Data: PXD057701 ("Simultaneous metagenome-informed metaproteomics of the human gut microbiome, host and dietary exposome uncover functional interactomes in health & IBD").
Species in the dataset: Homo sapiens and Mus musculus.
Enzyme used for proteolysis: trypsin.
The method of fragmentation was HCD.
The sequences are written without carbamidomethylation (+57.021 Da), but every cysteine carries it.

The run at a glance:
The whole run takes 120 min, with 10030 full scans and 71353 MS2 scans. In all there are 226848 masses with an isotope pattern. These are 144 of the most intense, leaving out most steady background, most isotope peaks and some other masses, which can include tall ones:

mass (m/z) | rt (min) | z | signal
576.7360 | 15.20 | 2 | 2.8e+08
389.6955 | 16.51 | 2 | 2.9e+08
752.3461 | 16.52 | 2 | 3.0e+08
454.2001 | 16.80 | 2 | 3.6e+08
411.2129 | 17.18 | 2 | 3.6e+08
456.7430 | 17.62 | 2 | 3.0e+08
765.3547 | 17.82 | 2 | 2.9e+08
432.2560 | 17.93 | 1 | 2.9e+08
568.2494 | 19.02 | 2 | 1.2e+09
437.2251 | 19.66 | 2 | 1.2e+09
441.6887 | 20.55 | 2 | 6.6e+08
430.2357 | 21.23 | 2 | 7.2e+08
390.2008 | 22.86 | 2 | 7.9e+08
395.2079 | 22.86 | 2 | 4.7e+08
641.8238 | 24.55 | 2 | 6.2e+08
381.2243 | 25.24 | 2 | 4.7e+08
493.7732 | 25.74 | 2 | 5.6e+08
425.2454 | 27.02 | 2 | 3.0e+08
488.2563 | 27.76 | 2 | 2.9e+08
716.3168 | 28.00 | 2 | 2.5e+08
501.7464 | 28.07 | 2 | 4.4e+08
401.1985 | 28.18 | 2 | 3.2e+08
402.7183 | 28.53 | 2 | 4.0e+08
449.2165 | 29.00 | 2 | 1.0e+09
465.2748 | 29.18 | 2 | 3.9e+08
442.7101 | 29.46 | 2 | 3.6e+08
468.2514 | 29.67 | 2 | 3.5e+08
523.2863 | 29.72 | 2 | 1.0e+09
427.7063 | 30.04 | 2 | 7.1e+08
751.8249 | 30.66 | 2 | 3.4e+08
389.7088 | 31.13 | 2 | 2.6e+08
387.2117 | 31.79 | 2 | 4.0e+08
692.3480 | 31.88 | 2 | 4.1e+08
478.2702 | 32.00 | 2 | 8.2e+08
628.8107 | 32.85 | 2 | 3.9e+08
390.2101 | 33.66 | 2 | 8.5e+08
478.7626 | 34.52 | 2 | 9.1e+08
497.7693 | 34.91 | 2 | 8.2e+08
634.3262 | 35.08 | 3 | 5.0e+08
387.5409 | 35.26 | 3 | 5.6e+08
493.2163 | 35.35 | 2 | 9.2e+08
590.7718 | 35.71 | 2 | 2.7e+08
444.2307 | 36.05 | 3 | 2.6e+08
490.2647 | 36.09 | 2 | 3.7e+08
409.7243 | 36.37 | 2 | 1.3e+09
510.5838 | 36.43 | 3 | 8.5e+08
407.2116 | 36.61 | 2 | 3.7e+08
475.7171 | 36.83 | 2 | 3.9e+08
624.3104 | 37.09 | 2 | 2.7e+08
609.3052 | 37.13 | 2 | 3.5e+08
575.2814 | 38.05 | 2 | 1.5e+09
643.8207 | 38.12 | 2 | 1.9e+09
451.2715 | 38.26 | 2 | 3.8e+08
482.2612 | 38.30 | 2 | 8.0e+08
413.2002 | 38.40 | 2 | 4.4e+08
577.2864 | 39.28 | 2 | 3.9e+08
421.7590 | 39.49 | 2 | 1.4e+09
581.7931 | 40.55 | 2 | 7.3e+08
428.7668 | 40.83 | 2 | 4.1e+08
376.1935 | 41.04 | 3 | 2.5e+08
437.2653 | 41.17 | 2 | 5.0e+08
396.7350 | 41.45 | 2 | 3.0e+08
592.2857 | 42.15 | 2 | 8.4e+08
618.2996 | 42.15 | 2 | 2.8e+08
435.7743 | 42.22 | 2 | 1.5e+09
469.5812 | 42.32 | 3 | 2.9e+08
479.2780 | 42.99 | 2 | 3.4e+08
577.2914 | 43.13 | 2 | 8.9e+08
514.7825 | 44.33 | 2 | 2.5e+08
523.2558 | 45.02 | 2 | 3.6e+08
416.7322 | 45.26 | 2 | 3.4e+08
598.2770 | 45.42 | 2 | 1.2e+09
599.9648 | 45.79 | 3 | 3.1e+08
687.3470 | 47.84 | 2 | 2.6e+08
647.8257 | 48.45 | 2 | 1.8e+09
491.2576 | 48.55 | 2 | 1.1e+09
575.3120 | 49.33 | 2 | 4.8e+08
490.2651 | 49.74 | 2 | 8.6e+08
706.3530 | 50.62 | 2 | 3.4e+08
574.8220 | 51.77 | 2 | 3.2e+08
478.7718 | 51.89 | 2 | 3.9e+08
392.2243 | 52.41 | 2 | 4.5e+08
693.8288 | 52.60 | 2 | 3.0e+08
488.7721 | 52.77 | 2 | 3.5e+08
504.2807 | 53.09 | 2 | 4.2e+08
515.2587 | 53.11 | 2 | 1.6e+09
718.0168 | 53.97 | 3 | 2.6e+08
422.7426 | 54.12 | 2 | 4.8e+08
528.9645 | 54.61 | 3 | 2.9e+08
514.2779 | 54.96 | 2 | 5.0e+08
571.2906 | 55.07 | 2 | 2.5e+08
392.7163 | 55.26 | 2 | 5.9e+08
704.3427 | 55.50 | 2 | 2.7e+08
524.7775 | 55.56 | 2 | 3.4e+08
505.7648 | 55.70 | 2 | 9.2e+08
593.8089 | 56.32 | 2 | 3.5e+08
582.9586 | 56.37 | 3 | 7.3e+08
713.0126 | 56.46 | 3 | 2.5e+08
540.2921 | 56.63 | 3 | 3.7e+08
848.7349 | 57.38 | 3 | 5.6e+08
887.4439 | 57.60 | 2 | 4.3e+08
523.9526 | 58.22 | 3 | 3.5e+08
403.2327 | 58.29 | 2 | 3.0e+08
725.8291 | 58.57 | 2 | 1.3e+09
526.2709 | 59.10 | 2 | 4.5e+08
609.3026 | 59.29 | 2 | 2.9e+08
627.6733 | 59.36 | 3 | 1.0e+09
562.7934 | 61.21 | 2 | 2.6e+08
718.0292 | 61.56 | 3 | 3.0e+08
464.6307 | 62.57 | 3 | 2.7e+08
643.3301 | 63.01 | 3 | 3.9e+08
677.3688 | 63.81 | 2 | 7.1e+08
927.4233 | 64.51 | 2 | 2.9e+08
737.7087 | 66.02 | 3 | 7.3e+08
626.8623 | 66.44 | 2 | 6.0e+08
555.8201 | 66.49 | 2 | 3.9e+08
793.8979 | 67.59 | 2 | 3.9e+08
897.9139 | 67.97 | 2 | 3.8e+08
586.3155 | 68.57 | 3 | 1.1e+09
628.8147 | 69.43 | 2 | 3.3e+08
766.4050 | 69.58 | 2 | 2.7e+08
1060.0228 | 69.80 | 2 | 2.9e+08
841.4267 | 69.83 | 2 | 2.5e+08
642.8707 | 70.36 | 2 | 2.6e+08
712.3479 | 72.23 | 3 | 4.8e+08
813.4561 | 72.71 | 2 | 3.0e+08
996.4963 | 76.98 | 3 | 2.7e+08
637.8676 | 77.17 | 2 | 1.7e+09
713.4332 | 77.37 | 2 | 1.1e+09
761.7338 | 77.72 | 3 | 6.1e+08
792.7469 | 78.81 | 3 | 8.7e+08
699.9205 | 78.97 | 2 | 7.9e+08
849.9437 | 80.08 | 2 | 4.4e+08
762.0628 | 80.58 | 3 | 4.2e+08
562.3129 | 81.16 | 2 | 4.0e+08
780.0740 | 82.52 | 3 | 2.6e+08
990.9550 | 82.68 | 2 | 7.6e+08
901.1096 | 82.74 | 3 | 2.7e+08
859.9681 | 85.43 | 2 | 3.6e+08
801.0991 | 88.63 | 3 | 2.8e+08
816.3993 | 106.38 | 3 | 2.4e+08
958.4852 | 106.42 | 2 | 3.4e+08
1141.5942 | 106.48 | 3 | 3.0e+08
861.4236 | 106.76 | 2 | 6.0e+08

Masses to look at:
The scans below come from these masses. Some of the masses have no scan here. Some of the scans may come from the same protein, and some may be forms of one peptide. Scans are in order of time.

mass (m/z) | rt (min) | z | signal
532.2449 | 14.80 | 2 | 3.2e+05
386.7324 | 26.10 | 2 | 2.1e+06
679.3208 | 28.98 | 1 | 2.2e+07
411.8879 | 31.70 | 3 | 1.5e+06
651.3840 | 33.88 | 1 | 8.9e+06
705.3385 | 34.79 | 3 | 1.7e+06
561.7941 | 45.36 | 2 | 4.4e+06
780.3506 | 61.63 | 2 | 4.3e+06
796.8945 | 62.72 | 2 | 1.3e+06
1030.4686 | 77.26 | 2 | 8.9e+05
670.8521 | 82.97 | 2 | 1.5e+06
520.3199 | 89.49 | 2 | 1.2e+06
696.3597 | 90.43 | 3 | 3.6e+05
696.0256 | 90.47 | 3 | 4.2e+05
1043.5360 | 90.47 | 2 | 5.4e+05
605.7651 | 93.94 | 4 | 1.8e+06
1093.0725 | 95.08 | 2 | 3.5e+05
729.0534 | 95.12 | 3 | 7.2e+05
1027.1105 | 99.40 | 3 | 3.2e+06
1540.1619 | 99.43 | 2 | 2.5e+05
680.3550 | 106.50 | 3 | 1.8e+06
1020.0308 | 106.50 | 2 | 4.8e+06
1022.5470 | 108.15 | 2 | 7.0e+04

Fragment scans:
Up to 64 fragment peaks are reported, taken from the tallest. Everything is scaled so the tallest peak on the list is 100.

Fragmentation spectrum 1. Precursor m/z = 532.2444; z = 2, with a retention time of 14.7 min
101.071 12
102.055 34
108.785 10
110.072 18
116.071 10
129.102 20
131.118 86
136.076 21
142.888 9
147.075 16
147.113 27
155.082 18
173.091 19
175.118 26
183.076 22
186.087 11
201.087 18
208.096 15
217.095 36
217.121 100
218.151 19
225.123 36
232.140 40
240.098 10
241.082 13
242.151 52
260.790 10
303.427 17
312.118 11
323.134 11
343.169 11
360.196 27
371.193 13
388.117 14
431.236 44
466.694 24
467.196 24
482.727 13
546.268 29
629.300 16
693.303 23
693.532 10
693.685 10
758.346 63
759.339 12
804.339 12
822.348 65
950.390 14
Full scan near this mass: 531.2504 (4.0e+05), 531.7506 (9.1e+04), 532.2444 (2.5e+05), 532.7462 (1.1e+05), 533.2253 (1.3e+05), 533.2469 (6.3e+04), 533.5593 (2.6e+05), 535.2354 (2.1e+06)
Fragment assignments: y1 +R = 175.118, y2 +G = 232.140, y3 +Q = 360.196, y4 +A = 431.236, y5 +D = 546.268, y6 +M[+15.9949] = 693.303, y7 +E = 822.348, y8 +Q = 950.390, b2 +LQ = 242.151, b3 +E = 371.193, y3-17 = 343.169, y6-64 = 629.300, y7-64 = 758.346, y7-18 = 804.339, y8-18(2+) = 466.694, y8-17(2+) = 467.196, b2-17 = 225.123, imm(Q) = 101.071, imm(E) = 102.055
Assignment: LQEM[+15.9949]DAQGR, probability 0.99
From: Epidermal growth factor receptor kinase substrate 8-like protein 3 (Eps8l3, Q91WL0, Mus musculus)

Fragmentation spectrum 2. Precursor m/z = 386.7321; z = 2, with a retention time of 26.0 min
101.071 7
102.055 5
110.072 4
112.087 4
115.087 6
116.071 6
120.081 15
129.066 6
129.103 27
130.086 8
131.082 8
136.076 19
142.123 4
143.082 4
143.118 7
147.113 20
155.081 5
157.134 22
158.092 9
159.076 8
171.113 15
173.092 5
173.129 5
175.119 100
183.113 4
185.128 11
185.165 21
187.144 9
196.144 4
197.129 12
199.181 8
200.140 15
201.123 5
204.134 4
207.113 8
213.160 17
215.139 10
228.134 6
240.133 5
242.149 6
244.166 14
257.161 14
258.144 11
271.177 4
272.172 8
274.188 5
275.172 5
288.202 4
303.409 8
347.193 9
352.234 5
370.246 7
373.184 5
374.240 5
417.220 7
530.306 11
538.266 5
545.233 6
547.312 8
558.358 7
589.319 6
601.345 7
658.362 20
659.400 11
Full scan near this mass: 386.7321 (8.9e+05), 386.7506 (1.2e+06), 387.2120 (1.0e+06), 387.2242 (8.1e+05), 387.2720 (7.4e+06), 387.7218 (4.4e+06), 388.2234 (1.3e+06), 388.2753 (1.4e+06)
Fragment assignments: no ion series assigned
Assignment: not identified

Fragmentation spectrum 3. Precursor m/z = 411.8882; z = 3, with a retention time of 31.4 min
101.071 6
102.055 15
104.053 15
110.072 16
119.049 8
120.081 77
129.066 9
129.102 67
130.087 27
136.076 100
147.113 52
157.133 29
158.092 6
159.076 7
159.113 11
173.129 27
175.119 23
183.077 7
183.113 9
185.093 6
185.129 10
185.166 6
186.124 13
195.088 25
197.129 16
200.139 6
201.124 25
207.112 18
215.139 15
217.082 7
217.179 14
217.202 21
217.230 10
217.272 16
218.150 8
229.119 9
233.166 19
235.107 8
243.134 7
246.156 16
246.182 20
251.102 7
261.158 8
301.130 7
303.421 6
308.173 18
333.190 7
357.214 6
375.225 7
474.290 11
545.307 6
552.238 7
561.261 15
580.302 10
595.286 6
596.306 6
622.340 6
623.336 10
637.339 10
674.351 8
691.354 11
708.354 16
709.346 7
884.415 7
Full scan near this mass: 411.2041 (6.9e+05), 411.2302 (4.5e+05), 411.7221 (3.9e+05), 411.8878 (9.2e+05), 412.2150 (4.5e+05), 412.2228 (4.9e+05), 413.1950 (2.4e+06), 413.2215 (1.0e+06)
Fragment assignments: no ion series assigned
Assignment: not identified

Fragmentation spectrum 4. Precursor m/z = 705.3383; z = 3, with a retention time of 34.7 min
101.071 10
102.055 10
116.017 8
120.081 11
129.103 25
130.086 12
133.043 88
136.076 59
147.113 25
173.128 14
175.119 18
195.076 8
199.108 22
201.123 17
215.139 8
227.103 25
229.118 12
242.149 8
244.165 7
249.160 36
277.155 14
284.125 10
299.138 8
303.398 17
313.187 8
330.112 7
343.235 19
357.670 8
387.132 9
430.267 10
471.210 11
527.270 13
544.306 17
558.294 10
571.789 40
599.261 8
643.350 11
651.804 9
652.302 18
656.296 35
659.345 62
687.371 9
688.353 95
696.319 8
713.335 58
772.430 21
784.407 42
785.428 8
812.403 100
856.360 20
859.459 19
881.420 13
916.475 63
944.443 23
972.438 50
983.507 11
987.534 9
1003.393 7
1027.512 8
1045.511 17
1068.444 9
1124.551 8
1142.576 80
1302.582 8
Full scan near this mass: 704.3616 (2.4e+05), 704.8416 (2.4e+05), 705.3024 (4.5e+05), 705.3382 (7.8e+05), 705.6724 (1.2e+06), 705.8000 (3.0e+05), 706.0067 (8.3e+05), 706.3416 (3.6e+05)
Fragment assignments: y1 +K = 147.113, y3 +PV = 343.235, y4 +S = 430.267, y5 +N = 544.306, y6 +D = 659.345, y7 +I = 772.430, y8 +S = 859.459, y9 +G = 916.475, y10 +E = 1045.511, y11 +P = 1142.576, y11(2+) = 571.789, y12(2+) +C = 651.804, b4 = 527.270, b6 +EG = 713.335, b7 +V = 812.403, b8 +C = 972.438, y1-18 = 129.103, y1-17 = 130.086, y10-18 = 1027.512, y11-18 = 1124.551, b6-17 = 696.319, a7 = 784.407, a8 = 944.443, int. SI-28 = 173.128, int. PE-28 = 199.108, int. SI = 201.123, int. PE = 227.103, int. ID = 229.118, int. PEG = 284.125, int. NSP = 299.138, int. CPE = 387.132, imm(Q) = 101.071, imm(E) = 102.055, imm(C(cam)) = 133.043
Assignment: RNQQEGVCPEGSIDNSPVK, probability 0.99
From: Serotransferrin (Tf, Q921I1, Mus musculus)

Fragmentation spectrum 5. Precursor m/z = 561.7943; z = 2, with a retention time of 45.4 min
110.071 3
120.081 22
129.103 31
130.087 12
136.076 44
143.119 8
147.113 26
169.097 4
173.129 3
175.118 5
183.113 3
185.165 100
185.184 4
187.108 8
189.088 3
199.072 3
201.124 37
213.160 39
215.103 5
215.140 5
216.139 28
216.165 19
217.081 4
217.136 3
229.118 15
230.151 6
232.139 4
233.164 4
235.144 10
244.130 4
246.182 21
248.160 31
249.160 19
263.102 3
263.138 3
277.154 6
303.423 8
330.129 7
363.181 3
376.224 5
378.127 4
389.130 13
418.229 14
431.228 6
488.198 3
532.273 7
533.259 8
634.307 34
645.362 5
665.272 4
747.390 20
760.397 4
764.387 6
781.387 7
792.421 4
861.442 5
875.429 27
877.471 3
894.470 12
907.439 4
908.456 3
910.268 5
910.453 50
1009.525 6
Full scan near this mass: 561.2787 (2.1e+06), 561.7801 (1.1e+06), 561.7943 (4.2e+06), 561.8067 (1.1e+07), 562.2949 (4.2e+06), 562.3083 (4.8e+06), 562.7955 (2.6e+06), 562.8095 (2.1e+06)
Fragment assignments: y1 +K = 147.113, y2 +T = 248.160, y3 +D = 363.181, y5 +RD = 634.307, y6 +F = 781.387, y7 +L = 894.470, b2 +DL = 229.118, b5 +LFR = 645.362, b6 +D = 760.397, b7 +D = 875.429, y1-18 = 129.103, y1-17 = 130.087, y2-18 = 230.151, a2 = 201.124, imm(F) = 120.081
Assignment: DLLFRDDTK, probability 0.99
From: Serotransferrin (Tf, Q921I1, Mus musculus)

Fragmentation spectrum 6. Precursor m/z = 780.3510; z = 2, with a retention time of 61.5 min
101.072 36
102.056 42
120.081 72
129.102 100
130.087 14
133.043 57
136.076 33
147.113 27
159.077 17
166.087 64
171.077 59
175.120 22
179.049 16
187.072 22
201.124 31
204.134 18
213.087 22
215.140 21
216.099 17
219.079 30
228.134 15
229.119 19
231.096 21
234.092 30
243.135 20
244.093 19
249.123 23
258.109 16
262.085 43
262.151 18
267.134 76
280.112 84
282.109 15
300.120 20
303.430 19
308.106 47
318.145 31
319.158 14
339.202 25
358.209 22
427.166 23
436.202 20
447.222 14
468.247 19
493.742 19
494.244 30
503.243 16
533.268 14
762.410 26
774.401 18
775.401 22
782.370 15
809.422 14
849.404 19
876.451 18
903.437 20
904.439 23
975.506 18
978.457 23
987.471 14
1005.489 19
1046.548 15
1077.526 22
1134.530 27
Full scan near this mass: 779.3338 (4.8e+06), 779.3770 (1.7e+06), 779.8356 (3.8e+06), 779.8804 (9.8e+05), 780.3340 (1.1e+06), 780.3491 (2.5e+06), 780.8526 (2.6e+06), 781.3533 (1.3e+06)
Fragment assignments: y1 +F = 166.087, y2 +T = 267.134, y3 +C = 427.166, b2 +CF = 308.106, b3 +K = 436.202, b6 +PLQ = 774.401, b7 +E = 903.437, y2-18 = 249.123, b8-17 = 987.471, b8-18(2+) = 493.742, a1 = 133.043, a2 = 280.112, int. PLQ = 339.202, int. PLQE = 468.247, imm(Q) = 101.072, imm(E) = 102.056, imm(F) = 120.081, b7 M+1 = 904.439
Assignment: CFKPLQETECTF, probability 0.99
From: Trefoil factor 3 (Tff3, Q62395, Mus musculus)

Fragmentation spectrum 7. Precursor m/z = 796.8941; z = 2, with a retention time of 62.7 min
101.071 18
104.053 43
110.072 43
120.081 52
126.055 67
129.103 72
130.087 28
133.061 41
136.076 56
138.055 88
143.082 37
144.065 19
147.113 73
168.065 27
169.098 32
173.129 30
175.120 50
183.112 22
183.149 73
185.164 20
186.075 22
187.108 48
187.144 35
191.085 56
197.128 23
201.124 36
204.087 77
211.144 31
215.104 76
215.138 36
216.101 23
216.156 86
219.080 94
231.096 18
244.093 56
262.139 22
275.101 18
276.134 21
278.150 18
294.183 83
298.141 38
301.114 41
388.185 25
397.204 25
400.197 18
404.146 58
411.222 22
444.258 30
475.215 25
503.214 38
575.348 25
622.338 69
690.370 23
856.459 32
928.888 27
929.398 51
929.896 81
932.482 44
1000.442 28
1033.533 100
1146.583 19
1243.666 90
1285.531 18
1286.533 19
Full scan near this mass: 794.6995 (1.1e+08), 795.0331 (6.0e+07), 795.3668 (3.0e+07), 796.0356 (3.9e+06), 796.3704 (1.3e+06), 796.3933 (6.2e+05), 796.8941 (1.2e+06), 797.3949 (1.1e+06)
Fragment assignments: y1 +R = 175.120, y5 = 575.348, y8 +NQD = 932.482, y9 +T = 1033.533, y11 +PI = 1243.666, y11(2+) = 622.338, b2 +SM = 219.080, a2 = 191.085, imm(Q) = 101.071, imm(M) = 104.053
Assignment: SMMPITNQDSISLR, probability 0.99
From: Epidermal growth factor receptor kinase substrate 8-like protein 3 (Eps8l3, Q91WL0, Mus musculus)

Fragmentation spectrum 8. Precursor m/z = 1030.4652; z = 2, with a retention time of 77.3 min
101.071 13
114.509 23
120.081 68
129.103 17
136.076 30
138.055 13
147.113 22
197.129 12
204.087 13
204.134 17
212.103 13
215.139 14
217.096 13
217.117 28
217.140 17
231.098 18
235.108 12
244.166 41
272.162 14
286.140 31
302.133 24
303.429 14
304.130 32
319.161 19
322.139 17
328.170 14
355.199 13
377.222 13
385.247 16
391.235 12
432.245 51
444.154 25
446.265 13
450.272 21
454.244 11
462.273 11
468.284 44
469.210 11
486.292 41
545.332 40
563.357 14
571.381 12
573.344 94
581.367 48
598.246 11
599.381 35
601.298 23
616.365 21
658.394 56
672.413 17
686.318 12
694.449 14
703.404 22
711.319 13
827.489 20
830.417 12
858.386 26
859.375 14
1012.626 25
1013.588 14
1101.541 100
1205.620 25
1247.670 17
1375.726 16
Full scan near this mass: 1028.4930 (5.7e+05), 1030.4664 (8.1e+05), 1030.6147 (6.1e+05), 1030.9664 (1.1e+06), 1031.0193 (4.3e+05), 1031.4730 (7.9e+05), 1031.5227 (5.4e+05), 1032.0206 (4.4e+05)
Fragment assignments: y1 +K = 147.113, y2 +P = 244.166, y3 +F = 391.235, y4 +A = 462.273, y6 +PV = 658.394, y10 = 1101.541, b3 +SSF = 322.139, b4 +F = 469.210, y1-18 = 129.103, b3-18 = 304.130, int. PCAD = 444.154, imm(F) = 120.081
Assignment: SSFFSGSCVPCADPVAFPK, probability 0.90
From: Serotransferrin (Tf, Q921I1, Mus musculus)

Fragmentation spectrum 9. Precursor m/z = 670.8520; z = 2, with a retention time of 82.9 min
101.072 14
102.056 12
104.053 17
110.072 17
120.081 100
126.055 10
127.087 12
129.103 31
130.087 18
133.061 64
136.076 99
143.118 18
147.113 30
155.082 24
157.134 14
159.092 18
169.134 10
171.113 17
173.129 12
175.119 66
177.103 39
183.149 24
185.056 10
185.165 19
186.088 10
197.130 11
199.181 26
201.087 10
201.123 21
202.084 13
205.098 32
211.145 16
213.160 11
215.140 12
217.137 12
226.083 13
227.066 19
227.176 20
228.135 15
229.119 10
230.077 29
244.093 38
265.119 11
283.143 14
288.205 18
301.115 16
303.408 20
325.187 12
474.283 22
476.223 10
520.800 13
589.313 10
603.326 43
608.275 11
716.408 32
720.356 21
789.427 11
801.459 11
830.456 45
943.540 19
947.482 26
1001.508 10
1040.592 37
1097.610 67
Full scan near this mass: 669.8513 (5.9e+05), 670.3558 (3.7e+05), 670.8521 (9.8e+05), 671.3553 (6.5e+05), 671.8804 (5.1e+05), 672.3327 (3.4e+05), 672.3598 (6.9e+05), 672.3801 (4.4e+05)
Fragment assignments: y1 +R = 175.119, y2 +L = 288.205, y3 +W = 474.283, y4 +E = 603.326, y5 +I = 716.408, y6 +N = 830.456, y7 +L = 943.540, y8 +P = 1040.592, y8(2+) = 520.800, y9 +G = 1097.610, b2 +DQ = 244.093, b3 +G = 301.115, b2-18 = 226.083, b2-17 = 227.066, b6-17 = 608.275, int. QGP = 283.143, int. PLN = 325.187, imm(Q) = 101.072, imm(E) = 102.056, imm(W) = 159.092
Assignment: DQGPLNIEWLR, probability 0.99
From: CAR-like soluble protein (Gm1123, Q1RME4, Mus musculus)

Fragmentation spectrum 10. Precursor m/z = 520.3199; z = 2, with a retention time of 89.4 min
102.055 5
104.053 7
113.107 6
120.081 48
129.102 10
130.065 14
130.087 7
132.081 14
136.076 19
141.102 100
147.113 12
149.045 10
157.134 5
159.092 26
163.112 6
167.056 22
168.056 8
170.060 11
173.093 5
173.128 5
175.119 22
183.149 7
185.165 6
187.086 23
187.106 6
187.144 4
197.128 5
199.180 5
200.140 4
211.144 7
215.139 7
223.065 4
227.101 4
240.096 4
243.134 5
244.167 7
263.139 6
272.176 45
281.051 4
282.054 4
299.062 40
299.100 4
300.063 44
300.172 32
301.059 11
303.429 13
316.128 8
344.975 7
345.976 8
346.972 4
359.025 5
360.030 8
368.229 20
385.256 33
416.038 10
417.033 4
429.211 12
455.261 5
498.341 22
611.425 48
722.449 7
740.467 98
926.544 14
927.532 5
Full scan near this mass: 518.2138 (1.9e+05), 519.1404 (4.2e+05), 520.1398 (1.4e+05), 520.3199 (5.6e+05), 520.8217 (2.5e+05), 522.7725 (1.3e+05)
Fragment assignments: y1 +R = 175.119, y3 +LP = 385.256, y4 +L = 498.341, y5 +L = 611.425, b2 +WE = 316.128, b3 +L = 429.211, y3-17 = 368.229, imm(E) = 102.055, imm(W) = 159.092
Assignment: WELLLLPR, probability 0.90
From: Ankyrin repeat and KH domain containing 1 (Ankhd1, F7C545, Mus musculus)

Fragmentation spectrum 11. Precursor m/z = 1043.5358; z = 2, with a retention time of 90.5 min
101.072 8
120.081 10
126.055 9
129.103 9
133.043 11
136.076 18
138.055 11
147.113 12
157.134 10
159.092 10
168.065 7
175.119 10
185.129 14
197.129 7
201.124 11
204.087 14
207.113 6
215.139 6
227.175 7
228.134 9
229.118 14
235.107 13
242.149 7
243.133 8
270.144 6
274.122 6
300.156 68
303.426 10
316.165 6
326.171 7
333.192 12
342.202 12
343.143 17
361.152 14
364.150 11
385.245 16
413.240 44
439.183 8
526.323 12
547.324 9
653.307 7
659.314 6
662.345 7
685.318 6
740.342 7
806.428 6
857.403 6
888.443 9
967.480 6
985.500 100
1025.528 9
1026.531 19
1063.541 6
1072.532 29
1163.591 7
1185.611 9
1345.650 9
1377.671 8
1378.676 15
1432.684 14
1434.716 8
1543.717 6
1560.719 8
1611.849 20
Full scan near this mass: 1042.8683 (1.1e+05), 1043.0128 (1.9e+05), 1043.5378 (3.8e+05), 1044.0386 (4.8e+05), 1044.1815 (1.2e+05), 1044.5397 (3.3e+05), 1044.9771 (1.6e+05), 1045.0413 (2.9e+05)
Fragment assignments: y1 +K = 147.113, y2 +W = 333.192, y4 +TL = 547.324, y5 +D = 662.345, y7 +PE = 888.443, y8 +P = 985.500, y9 +S = 1072.532, y10 +L = 1185.611, y11 +C = 1345.650, y12 +S = 1432.684, y13 +Q = 1560.719, b2 +AI = 185.129, b3 +D = 300.156, b4 +L = 413.240, b5 +L = 526.323, y1-18 = 129.103, y2-17 = 316.165, y8-18 = 967.480, y13-17 = 1543.717, a2 = 157.134, a4 = 385.245, int. TL-18 = 197.129, int. LS = 201.124, int. TL = 215.139, int. LL = 227.175, int. ID = 229.118, int. LQ = 242.149, int. CL = 274.122, int. IDL = 342.202, int. SCL-18 = 343.143, int. SCL = 361.152, int. PPED = 439.183, imm(Q) = 101.072, imm(C(cam)) = 133.043, imm(W) = 159.092
Assignment: AIDLLQSCLSPPEDTLWK, probability 0.99
From: Epidermal growth factor receptor kinase substrate 8-like protein 3 (Eps8l3, Q91WL0, Mus musculus)

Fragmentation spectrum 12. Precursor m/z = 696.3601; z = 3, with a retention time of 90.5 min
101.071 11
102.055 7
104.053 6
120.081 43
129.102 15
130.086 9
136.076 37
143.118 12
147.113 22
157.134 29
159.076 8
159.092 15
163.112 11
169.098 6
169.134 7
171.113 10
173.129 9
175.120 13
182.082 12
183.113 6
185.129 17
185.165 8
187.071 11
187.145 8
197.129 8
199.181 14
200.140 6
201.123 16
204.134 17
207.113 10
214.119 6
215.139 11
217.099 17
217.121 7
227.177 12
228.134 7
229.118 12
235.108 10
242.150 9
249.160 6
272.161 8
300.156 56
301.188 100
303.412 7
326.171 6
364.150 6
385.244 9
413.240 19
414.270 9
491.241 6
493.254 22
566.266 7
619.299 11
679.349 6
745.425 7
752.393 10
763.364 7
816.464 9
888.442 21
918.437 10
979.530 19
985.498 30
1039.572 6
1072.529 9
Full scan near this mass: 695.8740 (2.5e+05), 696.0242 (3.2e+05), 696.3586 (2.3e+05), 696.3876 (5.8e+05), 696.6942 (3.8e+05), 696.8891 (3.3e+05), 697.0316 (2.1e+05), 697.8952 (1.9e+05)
Fragment assignments: y1 +K = 147.113, y7 = 888.442, y8 +P = 985.498, y8(2+) = 493.254, y9 +S = 1072.529, b2 +AI = 185.129, b3 +D = 300.156, b4 +L = 413.240, y1-18 = 129.102, y1-17 = 130.086, a2 = 157.134, a3 = 272.161, a4 = 385.244, imm(Q) = 101.071, imm(E) = 102.055, imm(W) = 159.092
Assignment: AIDLLQSCLSPPEDTLWK isolated at M+1, probability 0.90
From: Epidermal growth factor receptor kinase substrate 8-like protein 3 (Eps8l3, Q91WL0, Mus musculus)

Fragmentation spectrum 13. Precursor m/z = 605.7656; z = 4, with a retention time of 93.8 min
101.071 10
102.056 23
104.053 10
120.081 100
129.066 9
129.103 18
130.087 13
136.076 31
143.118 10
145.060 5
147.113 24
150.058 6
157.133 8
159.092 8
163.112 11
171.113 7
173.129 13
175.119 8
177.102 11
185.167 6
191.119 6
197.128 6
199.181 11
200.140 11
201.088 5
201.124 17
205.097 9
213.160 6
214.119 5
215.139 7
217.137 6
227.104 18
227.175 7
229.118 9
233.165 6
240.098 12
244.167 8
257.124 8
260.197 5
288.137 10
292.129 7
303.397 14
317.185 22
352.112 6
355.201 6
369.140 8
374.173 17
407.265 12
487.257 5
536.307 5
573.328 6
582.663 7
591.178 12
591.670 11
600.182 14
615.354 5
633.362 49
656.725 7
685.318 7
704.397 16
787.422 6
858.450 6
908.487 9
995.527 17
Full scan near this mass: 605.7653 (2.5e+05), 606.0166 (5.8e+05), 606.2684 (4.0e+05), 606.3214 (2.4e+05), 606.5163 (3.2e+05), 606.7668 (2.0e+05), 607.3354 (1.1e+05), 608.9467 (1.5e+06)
Fragment assignments: no ion series assigned
Assignment: not identified

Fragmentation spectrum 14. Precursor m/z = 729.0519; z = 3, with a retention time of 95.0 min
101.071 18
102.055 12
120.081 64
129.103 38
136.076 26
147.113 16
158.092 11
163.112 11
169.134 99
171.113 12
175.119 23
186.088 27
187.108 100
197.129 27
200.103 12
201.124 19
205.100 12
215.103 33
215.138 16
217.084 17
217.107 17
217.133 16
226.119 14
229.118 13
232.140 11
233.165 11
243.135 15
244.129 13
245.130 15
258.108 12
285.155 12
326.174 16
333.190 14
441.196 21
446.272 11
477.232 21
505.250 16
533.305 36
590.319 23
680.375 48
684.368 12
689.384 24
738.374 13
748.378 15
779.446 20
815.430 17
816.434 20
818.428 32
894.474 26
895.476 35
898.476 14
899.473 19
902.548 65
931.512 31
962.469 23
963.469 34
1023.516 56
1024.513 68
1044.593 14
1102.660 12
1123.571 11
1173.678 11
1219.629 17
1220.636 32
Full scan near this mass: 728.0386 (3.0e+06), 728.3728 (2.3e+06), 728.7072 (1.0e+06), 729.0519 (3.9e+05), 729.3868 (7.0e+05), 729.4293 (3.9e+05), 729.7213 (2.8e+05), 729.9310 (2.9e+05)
Fragment assignments: y1 +K = 147.113, y4 +DQS = 477.232, y5 +L = 590.319, y6 +V = 689.384, y7 +E = 818.428, y8 +L = 931.512, y9 +I = 1044.593, b2 +NA = 186.088, y1-18 = 129.103, b7-18 = 738.374, a2 = 158.092, imm(Q) = 101.071, imm(E) = 102.055
Assignment: NAQELTVAQGEILEVLDQSK, probability 0.90
From: Epidermal growth factor receptor kinase substrate 8-like protein 3 (Eps8l3, Q91WL0, Mus musculus)

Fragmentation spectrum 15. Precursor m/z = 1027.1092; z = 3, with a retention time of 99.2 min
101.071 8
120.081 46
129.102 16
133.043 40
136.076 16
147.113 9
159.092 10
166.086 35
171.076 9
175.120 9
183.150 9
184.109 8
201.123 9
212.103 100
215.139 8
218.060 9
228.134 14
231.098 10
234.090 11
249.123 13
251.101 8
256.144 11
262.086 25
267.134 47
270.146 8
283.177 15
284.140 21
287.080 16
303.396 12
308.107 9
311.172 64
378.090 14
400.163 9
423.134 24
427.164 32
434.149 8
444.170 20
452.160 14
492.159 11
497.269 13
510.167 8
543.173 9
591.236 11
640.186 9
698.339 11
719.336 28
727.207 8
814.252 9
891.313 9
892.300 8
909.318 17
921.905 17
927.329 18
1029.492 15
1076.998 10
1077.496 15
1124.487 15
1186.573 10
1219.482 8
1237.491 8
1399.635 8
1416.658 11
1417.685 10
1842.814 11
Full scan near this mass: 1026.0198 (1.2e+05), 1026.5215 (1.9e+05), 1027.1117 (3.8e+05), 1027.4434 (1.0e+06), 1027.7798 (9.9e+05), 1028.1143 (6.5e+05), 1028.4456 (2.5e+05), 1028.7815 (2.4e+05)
Compared with scan 6, the neutral mass is about 1519.62 Da heavier. Shared peaks include scan 6's y1, y2 and y3.
Fragment assignments: y1 +F = 166.086, y2 +T = 267.134, y3 +C = 427.164, y9 = 1124.487, y11 +FK = 1399.635, y14 +PWC = 1842.814, y14(2+) = 921.905, y17(2+) +PNV = 1076.998, b2 +GC = 218.060, b3 +C = 378.090, b5 +FD = 640.186, b6 +S = 727.207, b7 +S = 814.252, b8 +I = 927.329, b11 +PNV = 1237.491, y2-18 = 249.123, b8-18 = 909.318, b11-18 = 1219.482, int. PNV = 311.172, int. CFD = 423.134, int. PWC = 444.170, int. CFDS = 510.167, int. PWCF = 591.236, int. PWCFK = 719.336, imm(Q) = 101.071, imm(F) = 120.081, imm(C(cam)) = 133.043, imm(W) = 159.092, y17(2+) M+1 = 1077.496
Assignment: GCCFDSSIPNVPWCFKPLQETECTF, probability 0.99
From: Trefoil factor 3 (Tff3, Q62395, Mus musculus)

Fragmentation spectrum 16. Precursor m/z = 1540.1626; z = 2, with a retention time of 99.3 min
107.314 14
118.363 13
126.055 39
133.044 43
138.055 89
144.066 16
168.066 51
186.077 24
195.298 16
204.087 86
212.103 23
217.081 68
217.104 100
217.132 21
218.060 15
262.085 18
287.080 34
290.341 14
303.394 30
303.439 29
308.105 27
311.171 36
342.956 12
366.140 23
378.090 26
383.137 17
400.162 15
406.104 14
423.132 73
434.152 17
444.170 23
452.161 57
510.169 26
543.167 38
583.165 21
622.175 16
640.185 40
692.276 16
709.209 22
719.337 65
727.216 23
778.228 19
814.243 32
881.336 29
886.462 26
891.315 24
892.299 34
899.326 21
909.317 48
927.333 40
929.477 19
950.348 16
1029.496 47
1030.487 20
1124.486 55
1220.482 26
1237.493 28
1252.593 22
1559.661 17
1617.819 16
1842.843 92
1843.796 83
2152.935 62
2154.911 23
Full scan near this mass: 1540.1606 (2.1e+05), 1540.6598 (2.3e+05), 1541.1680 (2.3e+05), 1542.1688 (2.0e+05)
Same neutral mass as scan 15, in a different charge state and at about the same time. The peaks in common include scan 15's b3, b5, b6, b7, b8, b11, y9 and y14.
Fragment assignments: y9 = 1124.486, y10 +K = 1252.593, y12 +CF = 1559.661, y14 +PW = 1842.843, b2 +GC = 218.060, b3 +C = 378.090, b5 +FD = 640.185, b6 +S = 727.216, b7 +S = 814.243, b8 +I = 927.333, b11 +PNV = 1237.493, b5-18 = 622.175, b6-18 = 709.209, b8-18 = 909.317, b11-17 = 1220.482, int. PNV = 311.171, int. CFD = 423.132, int. PWC = 444.170, int. CCFD = 583.165, int. PWCFK = 719.337, imm(C(cam)) = 133.044
Assignment: GCCFDSSIPNVPWCFKPLQETECTF, probability 0.90
From: Trefoil factor 3 (Tff3, Q62395, Mus musculus)

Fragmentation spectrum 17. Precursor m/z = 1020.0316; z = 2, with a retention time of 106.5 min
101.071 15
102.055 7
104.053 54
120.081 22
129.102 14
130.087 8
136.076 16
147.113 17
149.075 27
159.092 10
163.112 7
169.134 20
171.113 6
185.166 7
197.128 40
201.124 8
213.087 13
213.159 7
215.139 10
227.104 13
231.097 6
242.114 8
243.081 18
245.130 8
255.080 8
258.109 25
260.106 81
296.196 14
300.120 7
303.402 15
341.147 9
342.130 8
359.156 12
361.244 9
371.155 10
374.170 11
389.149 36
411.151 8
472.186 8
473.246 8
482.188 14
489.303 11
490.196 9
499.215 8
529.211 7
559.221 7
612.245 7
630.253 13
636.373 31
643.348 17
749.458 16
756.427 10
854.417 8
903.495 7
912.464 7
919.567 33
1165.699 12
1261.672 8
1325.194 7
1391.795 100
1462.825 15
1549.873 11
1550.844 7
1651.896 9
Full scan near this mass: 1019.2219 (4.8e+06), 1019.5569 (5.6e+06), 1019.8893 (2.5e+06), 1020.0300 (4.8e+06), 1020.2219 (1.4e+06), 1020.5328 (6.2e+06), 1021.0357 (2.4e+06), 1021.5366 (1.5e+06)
Fragment assignments: y1 +K = 147.113, y3 +TL = 361.244, y4 +Q = 489.303, y5 +F = 636.373, y6 +I = 749.458, y8 +GL = 919.567, y10 +FV = 1165.699, y12 +PE = 1391.795, y13 +A = 1462.825, y14 +S = 1549.873, b2 +MQ = 260.106, b3 +E = 389.149, b4 +T = 490.196, y1-18 = 129.102, y1-17 = 130.087, b2-17 = 243.081, b4-18 = 472.186, b5-18 = 559.221, b6-18 = 630.253, int. GL = 171.113, int. TL-18 = 197.128, int. ET-18 = 213.087, int. TL = 215.139, int. PE = 227.104, int. ET = 231.097, int. QE = 258.109, int. QET-18 = 341.147, int. QET = 359.156, int. PEF = 374.170, int. PEFVGL = 643.348, imm(Q) = 101.071, imm(E) = 102.055, imm(M) = 104.053, imm(F) = 120.081
Assignment: MQETSAPEFVGLIFQTLK, probability 0.99
From: Epidermal growth factor receptor kinase substrate 8-like protein 3 (Eps8l3, Q91WL0, Mus musculus)

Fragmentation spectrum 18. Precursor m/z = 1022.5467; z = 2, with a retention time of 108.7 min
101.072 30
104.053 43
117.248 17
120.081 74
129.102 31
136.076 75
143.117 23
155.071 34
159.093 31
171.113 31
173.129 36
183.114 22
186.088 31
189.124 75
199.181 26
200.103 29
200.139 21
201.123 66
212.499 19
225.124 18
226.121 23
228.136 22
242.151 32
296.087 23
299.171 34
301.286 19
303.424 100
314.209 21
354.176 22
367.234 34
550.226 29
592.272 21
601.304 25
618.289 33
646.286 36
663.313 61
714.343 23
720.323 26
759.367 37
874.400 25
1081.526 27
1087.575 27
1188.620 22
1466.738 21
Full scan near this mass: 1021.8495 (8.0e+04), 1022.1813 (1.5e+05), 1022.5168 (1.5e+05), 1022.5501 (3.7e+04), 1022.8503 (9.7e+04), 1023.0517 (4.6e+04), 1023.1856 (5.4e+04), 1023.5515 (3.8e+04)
Fragment assignments: no ion series assigned
Assignment: unidentified

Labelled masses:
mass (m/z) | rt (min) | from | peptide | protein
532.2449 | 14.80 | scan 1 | LQEM[+15.9949]DAQGR | Eps8l3
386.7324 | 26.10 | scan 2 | unknown | -
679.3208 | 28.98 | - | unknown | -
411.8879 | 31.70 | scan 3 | unknown | -
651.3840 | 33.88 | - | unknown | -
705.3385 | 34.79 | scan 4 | RNQQEGVCPEGSIDNSPVK | Tf
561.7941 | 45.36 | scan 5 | DLLFRDDTK | Tf
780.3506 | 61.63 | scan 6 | CFKPLQETECTF | Tff3
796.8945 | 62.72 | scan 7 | SMMPITNQDSISLR | Eps8l3
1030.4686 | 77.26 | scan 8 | SSFFSGSCVPCADPVAFPK | Tf
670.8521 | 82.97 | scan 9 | DQGPLNIEWLR | CAR-like soluble protein (Q1RME4)
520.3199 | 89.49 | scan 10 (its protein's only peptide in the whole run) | WELLLLPR | Ankhd1 (rests on one peptide)
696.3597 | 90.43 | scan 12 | AIDLLQSCLSPPEDTLWK isolated at M+1 | Eps8l3
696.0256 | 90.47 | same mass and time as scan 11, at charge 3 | AIDLLQSCLSPPEDTLWK | Eps8l3
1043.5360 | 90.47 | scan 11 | AIDLLQSCLSPPEDTLWK | Eps8l3
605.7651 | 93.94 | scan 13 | unknown | -
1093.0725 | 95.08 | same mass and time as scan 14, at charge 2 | NAQELTVAQGEILEVLDQSK | Eps8l3
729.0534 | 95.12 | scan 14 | NAQELTVAQGEILEVLDQSK | Eps8l3
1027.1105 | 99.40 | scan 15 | GCCFDSSIPNVPWCFKPLQETECTF | Tff3
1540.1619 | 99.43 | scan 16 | GCCFDSSIPNVPWCFKPLQETECTF | Tff3
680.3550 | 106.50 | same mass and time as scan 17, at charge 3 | MQETSAPEFVGLIFQTLK | Eps8l3
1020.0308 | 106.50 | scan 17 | MQETSAPEFVGLIFQTLK | Eps8l3
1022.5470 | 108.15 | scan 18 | unknown | -

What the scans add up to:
- Scans 1, 7, 11, 12, 14 and 17: 5 peptides of Epidermal growth factor receptor kinase substrate 8-like protein 3 (Eps8l3, Q91WL0, Mus musculus). These scans cover residues 54-62, 314-331, 355-372, 408-421 and 472-491 of its 600 residues.
- Scans 4, 5 and 8: 3 peptides of Serotransferrin (Tf, Q921I1, Mus musculus). These scans cover residues 170-188, 343-361 and 646-654 of its 697 residues.
- Scans 6, 15 and 16: 2 peptides of Trefoil factor 3 (Tff3, Q62395, Mus musculus). These scans cover residues 57-81 of its 81 residues.